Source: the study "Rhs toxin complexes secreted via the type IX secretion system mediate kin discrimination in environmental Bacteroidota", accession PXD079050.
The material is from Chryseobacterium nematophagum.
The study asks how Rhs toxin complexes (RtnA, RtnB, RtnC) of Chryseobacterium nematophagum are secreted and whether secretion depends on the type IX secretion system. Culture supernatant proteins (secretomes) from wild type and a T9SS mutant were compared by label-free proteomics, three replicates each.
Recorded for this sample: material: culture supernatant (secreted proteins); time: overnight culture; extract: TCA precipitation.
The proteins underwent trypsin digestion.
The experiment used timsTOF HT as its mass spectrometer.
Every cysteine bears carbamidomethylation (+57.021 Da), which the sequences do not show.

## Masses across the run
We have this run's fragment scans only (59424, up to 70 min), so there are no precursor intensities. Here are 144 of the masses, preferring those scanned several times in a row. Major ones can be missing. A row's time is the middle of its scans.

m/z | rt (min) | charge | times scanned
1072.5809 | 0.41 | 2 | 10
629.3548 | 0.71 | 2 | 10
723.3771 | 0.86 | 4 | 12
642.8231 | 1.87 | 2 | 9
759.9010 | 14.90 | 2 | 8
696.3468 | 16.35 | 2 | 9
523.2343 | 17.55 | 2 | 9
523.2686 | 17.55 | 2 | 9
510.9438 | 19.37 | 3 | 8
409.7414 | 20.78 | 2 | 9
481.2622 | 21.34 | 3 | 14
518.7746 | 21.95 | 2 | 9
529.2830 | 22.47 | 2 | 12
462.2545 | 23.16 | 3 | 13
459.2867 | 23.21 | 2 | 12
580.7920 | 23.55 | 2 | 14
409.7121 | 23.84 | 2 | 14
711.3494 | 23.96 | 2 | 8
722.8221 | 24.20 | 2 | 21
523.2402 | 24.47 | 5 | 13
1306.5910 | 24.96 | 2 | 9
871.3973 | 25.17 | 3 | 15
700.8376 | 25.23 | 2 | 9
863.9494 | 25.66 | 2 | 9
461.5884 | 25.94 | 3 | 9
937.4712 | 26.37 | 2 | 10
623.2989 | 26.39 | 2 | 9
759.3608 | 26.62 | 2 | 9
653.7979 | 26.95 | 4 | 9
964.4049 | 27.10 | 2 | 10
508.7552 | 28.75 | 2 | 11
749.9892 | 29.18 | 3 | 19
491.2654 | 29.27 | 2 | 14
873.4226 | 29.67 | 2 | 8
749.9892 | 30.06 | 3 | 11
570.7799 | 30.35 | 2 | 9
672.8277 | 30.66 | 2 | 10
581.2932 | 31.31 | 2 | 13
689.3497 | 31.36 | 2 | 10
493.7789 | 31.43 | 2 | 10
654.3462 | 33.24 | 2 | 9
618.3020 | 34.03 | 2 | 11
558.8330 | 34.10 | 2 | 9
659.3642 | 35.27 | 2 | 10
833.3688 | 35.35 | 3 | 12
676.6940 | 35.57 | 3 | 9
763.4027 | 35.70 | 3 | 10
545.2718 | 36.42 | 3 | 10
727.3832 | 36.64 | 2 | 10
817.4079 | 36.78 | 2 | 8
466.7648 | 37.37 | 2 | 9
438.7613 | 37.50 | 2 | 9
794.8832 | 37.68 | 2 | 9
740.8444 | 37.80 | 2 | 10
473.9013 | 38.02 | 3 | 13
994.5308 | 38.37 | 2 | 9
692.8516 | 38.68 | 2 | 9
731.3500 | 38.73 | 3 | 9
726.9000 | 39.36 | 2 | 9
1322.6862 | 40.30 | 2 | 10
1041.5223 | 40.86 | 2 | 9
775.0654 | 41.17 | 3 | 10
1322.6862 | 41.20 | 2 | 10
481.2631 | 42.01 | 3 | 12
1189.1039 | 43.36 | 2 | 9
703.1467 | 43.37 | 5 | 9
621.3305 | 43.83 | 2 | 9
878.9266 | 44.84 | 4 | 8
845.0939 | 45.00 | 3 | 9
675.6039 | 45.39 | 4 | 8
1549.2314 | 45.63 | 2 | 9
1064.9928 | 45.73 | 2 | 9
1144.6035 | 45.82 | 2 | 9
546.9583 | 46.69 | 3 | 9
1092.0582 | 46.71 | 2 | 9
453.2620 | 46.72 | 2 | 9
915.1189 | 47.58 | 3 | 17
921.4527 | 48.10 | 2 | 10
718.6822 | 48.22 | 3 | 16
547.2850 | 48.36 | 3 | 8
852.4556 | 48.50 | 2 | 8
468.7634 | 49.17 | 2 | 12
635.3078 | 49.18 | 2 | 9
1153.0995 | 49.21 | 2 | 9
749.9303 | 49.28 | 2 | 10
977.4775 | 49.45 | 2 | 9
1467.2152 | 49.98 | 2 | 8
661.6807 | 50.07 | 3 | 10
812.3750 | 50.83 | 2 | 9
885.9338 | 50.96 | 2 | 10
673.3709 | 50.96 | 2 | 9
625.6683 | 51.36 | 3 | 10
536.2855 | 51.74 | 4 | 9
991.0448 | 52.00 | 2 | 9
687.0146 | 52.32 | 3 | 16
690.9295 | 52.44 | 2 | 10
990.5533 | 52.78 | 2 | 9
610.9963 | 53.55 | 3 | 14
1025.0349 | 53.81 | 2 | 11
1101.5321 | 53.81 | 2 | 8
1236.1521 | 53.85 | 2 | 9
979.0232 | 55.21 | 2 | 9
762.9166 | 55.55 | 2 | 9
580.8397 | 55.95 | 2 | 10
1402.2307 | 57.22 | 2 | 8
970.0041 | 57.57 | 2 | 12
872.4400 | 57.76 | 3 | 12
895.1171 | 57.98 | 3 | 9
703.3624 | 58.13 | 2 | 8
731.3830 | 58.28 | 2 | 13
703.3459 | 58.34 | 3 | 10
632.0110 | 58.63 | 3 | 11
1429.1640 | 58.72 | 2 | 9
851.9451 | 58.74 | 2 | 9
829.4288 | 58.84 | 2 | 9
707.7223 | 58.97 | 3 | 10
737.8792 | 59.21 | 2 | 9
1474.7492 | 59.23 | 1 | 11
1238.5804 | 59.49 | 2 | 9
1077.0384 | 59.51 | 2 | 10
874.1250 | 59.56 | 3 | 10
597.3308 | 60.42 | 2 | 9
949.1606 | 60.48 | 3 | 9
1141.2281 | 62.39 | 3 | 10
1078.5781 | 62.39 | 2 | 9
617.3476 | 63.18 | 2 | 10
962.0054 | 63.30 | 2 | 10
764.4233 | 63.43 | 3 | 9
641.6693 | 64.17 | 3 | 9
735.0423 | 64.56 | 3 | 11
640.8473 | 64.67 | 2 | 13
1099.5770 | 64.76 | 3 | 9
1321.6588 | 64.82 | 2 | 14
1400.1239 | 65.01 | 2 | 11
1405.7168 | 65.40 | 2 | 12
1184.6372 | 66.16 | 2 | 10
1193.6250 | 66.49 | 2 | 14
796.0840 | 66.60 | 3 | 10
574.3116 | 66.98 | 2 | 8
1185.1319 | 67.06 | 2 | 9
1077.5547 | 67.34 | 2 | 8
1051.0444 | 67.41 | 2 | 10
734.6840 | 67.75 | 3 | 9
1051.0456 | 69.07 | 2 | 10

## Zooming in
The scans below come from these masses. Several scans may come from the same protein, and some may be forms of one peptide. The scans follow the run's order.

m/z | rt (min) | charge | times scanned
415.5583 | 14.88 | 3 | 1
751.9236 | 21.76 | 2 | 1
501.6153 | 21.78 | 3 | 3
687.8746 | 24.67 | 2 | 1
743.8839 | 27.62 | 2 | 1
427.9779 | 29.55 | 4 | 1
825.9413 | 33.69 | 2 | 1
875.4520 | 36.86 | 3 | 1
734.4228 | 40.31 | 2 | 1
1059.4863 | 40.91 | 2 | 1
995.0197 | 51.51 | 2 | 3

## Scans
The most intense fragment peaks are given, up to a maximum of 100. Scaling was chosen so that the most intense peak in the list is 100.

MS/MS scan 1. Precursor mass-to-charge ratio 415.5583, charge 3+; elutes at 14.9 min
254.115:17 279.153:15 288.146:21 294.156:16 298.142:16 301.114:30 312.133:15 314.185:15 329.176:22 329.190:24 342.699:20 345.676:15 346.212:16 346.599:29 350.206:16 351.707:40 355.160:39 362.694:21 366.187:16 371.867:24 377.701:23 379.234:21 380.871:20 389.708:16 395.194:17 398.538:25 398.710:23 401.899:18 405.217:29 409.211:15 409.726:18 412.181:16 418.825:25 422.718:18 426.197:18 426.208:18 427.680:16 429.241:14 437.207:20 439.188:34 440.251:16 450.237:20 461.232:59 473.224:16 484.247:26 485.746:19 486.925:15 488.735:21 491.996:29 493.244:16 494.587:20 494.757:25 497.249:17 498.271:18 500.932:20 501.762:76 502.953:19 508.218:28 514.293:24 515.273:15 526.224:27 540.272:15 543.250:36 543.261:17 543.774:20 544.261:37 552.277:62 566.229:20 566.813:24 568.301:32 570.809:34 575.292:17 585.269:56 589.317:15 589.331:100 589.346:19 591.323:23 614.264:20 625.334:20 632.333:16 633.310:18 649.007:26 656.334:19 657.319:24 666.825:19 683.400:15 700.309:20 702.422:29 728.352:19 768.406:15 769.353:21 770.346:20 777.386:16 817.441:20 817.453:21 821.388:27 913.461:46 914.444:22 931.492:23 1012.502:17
Sequence: NKANDLKDQAK
Chance of being right: 0.99
Source protein: YtxH domain-containing protein (D1631_10565, A0A3M7TJH8)
Fragment annotation: 346.212 is y3 +QAK; 461.232 is y4 +D; 589.331 is y5 +K; 702.422 is y6 +L; 351.707 is y6 2+; 817.441 is y7 +D; 931.492 is y8 +N; 501.762 is y9 2+ +A; 314.185 is b3 +NKA; 543.250 is b5 +ND; 656.334 is b6 +L; 450.237 is b8 2+ +KD; 329.176 is y3-NH3; 342.699 is y6-H2O 2+; 913.461 is y8-H2O; 914.444 is y8-NH3; 493.244 is y9-NH3 2+; 526.224 is b5-NH3; 301.114 is int AND

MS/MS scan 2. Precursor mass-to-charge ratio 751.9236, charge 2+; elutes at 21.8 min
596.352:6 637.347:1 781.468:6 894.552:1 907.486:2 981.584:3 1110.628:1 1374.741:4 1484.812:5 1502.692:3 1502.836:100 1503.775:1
Sequence: KTYESIGKPLPNR
Chance of being right: 0.99
Source protein: Dihydrofolate reductase (D1631_05045, A0A3M7TCQ6)
Fragment annotation: 596.352 is y5; 781.468 is y7 +GK; 894.552 is y8 +I; 981.584 is y9 +S; 1110.628 is y10 +E; 637.347 is y11 2+ +Y; 1374.741 is y12 +T; 907.486 is b8; 1502.836 is prec

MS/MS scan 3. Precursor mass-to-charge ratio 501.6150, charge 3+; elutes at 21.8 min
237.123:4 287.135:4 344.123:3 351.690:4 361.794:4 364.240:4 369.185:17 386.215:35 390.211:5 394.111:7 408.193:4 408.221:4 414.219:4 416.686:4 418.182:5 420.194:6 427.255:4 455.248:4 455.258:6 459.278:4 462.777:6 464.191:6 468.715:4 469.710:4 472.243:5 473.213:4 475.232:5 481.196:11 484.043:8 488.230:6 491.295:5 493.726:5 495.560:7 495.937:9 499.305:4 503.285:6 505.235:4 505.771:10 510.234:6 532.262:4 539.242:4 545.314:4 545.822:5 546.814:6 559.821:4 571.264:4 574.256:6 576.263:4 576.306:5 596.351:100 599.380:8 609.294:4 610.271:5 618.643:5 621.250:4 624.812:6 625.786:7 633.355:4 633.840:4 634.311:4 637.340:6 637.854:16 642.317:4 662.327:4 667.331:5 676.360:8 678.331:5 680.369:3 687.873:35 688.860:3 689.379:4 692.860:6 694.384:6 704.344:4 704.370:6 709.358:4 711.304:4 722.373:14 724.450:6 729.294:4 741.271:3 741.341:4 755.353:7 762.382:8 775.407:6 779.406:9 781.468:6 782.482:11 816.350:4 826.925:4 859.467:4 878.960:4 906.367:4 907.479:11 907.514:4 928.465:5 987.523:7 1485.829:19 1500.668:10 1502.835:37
Same neutral mass as scan 2, at another charge and at about the same time. Recurring here: scan 2's b8, y5, y7 and y11 2+.
Sequence: KTYESIGKPLPNR
Chance of being right: 0.99
Source protein: Dihydrofolate reductase (D1631_05045, A0A3M7TCQ6)
Fragment annotation: 386.215 is y3 +PNR; 499.305 is y4 +L; 596.351 is y5 +P; 724.450 is y6 +K; 781.468 is y7 +G; 491.295 is y9 2+ +SI; 637.340 is y11 2+ +YE; 687.873 is y12 2+ +T; 609.294 is b5; 722.373 is b6 +I; 779.406 is b7 +G; 907.479 is b8 +K; 369.185 is y3-NH3; 546.814 is y10-H2O 2+; 505.235 is b4-NH3; 704.370 is b6-H2O; 987.523 is b9-NH3; 495.937 is prec-NH3 3+; 1502.835 is prec; 481.196 is int TYES

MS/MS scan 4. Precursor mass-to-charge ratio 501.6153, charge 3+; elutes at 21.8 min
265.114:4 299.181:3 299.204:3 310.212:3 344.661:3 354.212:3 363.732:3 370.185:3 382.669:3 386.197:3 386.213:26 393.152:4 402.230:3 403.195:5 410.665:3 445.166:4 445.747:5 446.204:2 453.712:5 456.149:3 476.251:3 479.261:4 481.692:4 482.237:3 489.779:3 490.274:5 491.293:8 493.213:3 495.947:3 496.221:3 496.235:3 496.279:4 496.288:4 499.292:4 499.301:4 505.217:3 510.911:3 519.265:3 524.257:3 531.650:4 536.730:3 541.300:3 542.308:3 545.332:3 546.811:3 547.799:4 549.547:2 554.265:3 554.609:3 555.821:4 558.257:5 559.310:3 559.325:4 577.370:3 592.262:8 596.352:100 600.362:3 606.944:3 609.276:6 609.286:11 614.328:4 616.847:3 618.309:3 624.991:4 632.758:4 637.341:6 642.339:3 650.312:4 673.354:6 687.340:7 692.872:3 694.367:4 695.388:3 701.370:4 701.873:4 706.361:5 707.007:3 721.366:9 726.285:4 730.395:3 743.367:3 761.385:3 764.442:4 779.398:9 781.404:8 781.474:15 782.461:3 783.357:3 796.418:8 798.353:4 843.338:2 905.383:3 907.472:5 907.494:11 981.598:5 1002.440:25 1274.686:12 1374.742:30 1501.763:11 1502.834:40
Same precursor as scan 3 and at about the same time. Shared peaks include scan 3's b7, b8, y3, y4, y5, y7, y9 2+ and y11 2+.
Sequence: KTYESIGKPLPNR
Chance of being right: 0.99
Source protein: Dihydrofolate reductase (D1631_05045, A0A3M7TCQ6)
Fragment annotation: 386.213 is y3 +PNR; 499.301 is y4 +L; 596.352 is y5 +P; 781.474 is y7 +GK; 981.598 is y9 +SI; 491.293 is y9 2+; 555.821 is y10 2+ +E; 637.341 is y11 2+ +Y; 1374.742 is y12 +T; 609.286 is b5; 779.398 is b7 +IG; 907.494 is b8 +K; 559.310 is b10 2+ +PL; 354.212 is y6-NH3 2+; 764.442 is y7-NH3; 546.811 is y10-H2O 2+; 592.262 is b5-NH3; 761.385 is b7-H2O; 495.947 is prec-NH3 3+; 1502.834 is prec; 496.279 is prec-NH3 3+ M+1

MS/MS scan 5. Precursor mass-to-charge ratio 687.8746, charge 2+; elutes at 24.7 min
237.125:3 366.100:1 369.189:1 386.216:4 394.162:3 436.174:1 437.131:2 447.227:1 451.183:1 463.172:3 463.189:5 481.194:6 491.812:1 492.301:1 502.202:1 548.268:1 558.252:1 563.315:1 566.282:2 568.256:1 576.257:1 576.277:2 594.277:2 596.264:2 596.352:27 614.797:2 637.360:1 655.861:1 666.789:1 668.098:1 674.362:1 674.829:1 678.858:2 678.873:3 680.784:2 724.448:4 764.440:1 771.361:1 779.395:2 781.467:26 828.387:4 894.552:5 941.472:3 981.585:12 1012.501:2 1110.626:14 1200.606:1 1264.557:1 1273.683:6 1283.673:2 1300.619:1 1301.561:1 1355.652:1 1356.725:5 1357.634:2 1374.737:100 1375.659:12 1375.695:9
Compared with scan 3, this peptide measures about 128.09 Da lighter. Recurring here: that scan's y3, y5, y6 and y7. Shifted by that mass: that scan's b5 to 481.194 (b4 here), b6 to 594.277 (b5 here), b8 to 779.395 (b7 here).
Sequence: TYESIGKPLPNR
Chance of being right: 0.99
Source protein: Dihydrofolate reductase (D1631_05045, A0A3M7TCQ6)
Fragment annotation: 386.216 is y3 +PNR; 596.352 is y5 +PL; 724.448 is y6 +K; 781.467 is y7 +G; 894.552 is y8 +I; 981.585 is y9 +S; 1110.626 is y10 +E; 1273.683 is y11 +Y; 394.162 is b3 +TYE; 481.194 is b4 +S; 594.277 is b5 +I; 779.395 is b7 +GK; 369.189 is y3-NH3; 764.440 is y7-NH3; 237.125 is a2; 566.282 is a5; 678.873 is prec-H2O 2+; 1374.737 is prec

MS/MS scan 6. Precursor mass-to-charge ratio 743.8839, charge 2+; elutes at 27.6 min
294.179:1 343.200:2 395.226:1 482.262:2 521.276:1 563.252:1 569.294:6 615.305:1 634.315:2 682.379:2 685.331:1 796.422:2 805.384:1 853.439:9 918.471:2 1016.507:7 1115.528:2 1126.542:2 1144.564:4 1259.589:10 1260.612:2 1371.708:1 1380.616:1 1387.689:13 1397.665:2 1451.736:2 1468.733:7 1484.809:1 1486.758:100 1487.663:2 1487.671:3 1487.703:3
Sequence: VKDQYGNISSTFK
Chance of being right: 0.99
Source protein: YtxH domain-containing protein (D1631_10565, A0A3M7TJH8)
Fragment annotation: 294.179 is y2 +FK; 395.226 is y3 +T; 482.262 is y4 +S; 569.294 is y5 +S; 682.379 is y6 +I; 796.422 is y7 +N; 853.439 is y8 +G; 1016.507 is y9 +Y; 1144.564 is y10 +Q; 1259.589 is y11 +D; 1387.689 is y12 +K; 343.200 is b3 +VKD; 634.315 is b5 +QY; 805.384 is b7 +GN; 918.471 is b8 +I; 1126.542 is y10-H2O; 1486.758 is prec

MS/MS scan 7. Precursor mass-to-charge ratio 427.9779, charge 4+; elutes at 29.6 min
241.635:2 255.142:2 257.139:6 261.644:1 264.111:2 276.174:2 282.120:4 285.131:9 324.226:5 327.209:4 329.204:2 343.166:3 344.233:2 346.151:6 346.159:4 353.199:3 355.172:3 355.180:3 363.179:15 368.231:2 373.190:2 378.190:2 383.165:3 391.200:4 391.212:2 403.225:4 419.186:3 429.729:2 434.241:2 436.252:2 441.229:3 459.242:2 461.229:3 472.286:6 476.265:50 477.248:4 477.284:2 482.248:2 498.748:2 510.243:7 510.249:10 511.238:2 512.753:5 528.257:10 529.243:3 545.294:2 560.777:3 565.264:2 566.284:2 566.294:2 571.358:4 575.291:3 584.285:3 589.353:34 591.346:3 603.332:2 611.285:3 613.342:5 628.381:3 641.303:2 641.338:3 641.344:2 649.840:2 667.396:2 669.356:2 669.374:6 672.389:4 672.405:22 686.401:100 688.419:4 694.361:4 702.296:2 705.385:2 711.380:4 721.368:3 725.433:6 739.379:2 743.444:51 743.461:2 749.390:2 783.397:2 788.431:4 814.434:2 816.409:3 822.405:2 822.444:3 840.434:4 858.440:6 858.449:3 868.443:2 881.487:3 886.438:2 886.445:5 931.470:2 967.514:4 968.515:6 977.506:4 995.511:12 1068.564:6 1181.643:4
Sequence: HFKDLTSGHPIIMGR
Chance of being right: 0.99
Source protein: Dihydrofolate reductase (D1631_05045, A0A3M7TCQ6)
Fragment annotation: 363.179 is y3 +MGR; 476.265 is y4 +I; 589.353 is y5 +I; 686.401 is y6 +P; 967.514 is y9 +SGH; 1068.564 is y10 +T; 1181.643 is y11 +L; 285.131 is b2 +HF; 528.257 is b4 +KD; 641.338 is b5 +L; 886.445 is b8 +TSG; 560.777 is b10 2+ +HP; 739.379 is b13 2+ +IIM; 346.151 is y3-NH3; 459.242 is y4-NH3; 669.374 is y6-NH3; 510.249 is b4-H2O; 511.238 is b4-NH3; 868.443 is b8-H2O; 257.139 is a2; 613.342 is a5; 858.449 is a8; 264.111 is int SGH-H2O; 282.120 is int SGH; 324.226 is int PII; 383.165 is int TSGH; 391.200 is int FKD

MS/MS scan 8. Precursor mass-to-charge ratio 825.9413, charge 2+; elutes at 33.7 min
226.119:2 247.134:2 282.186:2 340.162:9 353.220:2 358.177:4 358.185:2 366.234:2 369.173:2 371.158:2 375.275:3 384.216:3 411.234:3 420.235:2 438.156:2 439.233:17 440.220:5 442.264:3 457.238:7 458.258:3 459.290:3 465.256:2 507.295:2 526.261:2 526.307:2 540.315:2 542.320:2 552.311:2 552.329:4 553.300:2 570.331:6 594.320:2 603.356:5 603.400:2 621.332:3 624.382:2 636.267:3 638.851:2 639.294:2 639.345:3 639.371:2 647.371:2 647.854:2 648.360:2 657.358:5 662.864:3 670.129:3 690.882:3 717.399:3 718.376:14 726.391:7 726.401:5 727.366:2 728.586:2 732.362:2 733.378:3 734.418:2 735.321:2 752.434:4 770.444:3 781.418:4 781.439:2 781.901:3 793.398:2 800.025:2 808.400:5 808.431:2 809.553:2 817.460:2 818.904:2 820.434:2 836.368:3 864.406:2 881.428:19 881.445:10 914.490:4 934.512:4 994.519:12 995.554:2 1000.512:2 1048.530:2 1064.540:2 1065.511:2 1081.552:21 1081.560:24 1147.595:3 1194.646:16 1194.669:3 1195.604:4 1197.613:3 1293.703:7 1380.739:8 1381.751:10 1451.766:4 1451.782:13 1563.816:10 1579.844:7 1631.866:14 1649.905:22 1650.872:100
Sequence: AQASVLSLYDNDKVK
Chance of being right: 0.99
Source protein: 4Fe-4S dicluster domain-containing protein (D1632_02770, A0A3M7LDU6)
Fragment annotation: 603.356 is y5; 718.376 is y6 +D; 881.445 is y7 +Y; 994.519 is y8 +L; 1081.552 is y9 +S; 1194.646 is y10 +L; 1293.703 is y11 +V; 1380.739 is y12 +S; 690.882 is y12 2+; 1451.766 is y13 +A; 726.391 is y13 2+; 1579.844 is y14 +Q; 358.177 is b4; 457.238 is b5 +V; 570.331 is b6 +L; 657.358 is b7 +S; 770.444 is b8 +L; 1048.530 is b10 +YD; 864.406 is y7-NH3; 1064.540 is y9-NH3; 638.851 is y11-NH3 2+; 717.399 is y13-H2O 2+; 781.418 is y14-H2O 2+; 781.901 is y14-NH3 2+; 340.162 is b4-H2O; 439.233 is b5-H2O; 440.220 is b5-NH3; 552.311 is b6-H2O; 553.300 is b6-NH3; 639.345 is b7-H2O; 752.434 is b8-H2O; 1650.872 is prec; 1381.751 is y12 M+1

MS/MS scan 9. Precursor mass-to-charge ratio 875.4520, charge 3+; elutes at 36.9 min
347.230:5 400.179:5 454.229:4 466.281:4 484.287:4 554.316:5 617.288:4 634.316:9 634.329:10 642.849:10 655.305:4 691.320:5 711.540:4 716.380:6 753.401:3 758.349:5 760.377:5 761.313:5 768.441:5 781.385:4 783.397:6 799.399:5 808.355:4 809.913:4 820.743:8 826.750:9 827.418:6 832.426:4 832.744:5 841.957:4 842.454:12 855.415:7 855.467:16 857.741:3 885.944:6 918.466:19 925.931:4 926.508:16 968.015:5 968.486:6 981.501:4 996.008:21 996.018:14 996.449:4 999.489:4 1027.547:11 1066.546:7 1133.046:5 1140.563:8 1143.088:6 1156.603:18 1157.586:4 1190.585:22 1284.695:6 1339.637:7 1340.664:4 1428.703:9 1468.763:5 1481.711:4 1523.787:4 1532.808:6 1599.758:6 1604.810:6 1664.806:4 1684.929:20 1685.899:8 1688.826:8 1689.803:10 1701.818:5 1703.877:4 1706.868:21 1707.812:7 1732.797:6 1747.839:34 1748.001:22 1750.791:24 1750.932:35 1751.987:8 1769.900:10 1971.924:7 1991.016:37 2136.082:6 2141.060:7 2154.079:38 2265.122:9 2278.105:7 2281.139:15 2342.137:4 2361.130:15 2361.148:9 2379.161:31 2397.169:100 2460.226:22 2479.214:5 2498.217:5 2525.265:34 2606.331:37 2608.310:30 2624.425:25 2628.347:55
Compared with scan 6, the neutral mass is about 1137.58 Da heavier. Shared peaks include that scan's b5 and b8. Shifted by that mass: scan 6's y3 to 1532.808 (y14 here), y5 to 1706.868 (y16 here), y8 to 1991.016 (y19 here), y9 to 2154.079 (y20 here), y11 to 2397.169 (y22 here).
Sequence: VKDQYGNISSTFKETASNVAHTVK
Chance of being right: 0.99
Source protein: YtxH domain-containing protein (D1631_10565, A0A3M7TJH8)
Fragment annotation: 347.230 is y3 +TVK; 484.287 is y4 +H; 768.441 is y7 +NVA; 855.467 is y8 +S; 926.508 is y9 +A; 1027.547 is y10 +T; 1156.603 is y11 +E; 1284.695 is y12 +K; 642.849 is y12 2+; 716.380 is y13 2+ +F; 1532.808 is y14 +T; 1706.868 is y16 +SS; 1991.016 is y19 +GNI; 996.018 is y19 2+; 2154.079 is y20 +Y; 2397.169 is y22 +DQ; 2525.265 is y23 +K; 634.316 is b5; 918.466 is b8 +GNI; 1340.664 is b12; 1468.763 is b13 +K; 799.399 is b14 2+ +E; 1769.900 is b16 +TA; 2141.060 is b20; 2278.105 is b21 +H; 2379.161 is b22 +T; 466.281 is y4-H2O; 634.329 is y12-NH3 2+; 2136.082 is y20-H2O; 2265.122 is y21-NH3; 1133.046 is y21-NH3 2+; 1190.585 is y22-NH3 2+; 454.229 is b4-NH3; 617.288 is b5-NH3; 2361.148 is b22-H2O; 2460.226 is b23-H2O

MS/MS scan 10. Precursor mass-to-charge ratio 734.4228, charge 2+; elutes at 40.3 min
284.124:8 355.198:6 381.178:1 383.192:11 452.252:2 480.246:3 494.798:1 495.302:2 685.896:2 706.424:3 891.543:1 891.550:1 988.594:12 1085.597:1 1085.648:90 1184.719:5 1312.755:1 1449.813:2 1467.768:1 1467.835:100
Sequence: no confident match

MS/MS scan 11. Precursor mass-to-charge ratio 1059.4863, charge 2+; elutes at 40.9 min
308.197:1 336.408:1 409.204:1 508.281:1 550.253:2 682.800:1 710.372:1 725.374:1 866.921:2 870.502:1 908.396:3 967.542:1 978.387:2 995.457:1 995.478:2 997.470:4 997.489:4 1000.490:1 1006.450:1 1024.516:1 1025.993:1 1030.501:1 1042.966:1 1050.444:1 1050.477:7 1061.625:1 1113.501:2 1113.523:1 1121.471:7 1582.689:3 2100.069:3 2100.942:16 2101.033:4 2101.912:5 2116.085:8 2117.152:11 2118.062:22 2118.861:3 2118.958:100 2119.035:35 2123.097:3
Sequence: EYKENQDVDPNMFVFDK
Chance of being right: 0.90
Source protein: Outer membrane lipoprotein carrier protein LolA (D1631_10595, A0A3M7LB71)
Fragment annotation: 409.204 is y3 +FDK; 508.281 is y4 +V; 997.489 is y8; 550.253 is b4; 1006.450 is b8; 1121.471 is b9 +D; 1050.477 is prec-H2O 2+

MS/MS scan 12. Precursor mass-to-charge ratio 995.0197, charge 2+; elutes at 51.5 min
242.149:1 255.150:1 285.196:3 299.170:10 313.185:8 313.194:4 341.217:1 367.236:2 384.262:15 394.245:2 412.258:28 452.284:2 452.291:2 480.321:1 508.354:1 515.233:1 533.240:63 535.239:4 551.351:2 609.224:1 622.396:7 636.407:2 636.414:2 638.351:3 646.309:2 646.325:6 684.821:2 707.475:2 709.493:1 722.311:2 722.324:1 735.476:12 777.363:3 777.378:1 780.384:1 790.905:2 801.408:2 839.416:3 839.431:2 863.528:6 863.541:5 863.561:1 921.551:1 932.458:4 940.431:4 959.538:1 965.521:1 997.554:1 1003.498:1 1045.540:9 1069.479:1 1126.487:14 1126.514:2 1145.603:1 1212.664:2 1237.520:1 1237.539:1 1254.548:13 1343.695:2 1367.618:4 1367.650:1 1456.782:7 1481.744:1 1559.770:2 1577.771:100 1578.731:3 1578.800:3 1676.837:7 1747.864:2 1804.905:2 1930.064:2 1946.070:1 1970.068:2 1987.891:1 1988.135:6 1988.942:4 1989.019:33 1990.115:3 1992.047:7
Sequence: no reliable match

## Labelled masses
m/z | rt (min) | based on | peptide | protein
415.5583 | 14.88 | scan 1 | NKANDLKDQAK | YtxH domain-containing protein (A0A3M7TJH8)
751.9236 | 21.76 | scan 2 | KTYESIGKPLPNR | Dihydrofolate reductase (A0A3M7TCQ6)
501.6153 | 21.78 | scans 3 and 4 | KTYESIGKPLPNR | Dihydrofolate reductase (A0A3M7TCQ6)
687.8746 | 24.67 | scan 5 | TYESIGKPLPNR | Dihydrofolate reductase (A0A3M7TCQ6)
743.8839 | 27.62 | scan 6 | VKDQYGNISSTFK | YtxH domain-containing protein (A0A3M7TJH8)
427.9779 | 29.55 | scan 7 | HFKDLTSGHPIIMGR | Dihydrofolate reductase (A0A3M7TCQ6)
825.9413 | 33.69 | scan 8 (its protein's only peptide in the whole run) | AQASVLSLYDNDKVK | 4Fe-4S dicluster domain-containing protein (A0A3M7LDU6) (rests on one peptide)
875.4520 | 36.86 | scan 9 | VKDQYGNISSTFKETASNVAHTVK | YtxH domain-containing protein (A0A3M7TJH8)
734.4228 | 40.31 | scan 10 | unlabelled | -
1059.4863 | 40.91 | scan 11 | EYKENQDVDPNMFVFDK | Outer membrane lipoprotein carrier protein LolA (A0A3M7LB71)
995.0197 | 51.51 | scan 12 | unlabelled | -

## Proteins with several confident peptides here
- Scans 1, 6 and 9: 3 peptides of YtxH domain-containing protein (D1631_10565, A0A3M7TJH8). These scans cover residues 43-53 and 63-86 of its 116 residues.
- Scans 2, 3, 4, 5 and 7: 3 peptides of Dihydrofolate reductase (D1631_05045, A0A3M7TCQ6). These scans cover residues 30-57 of its 164 residues.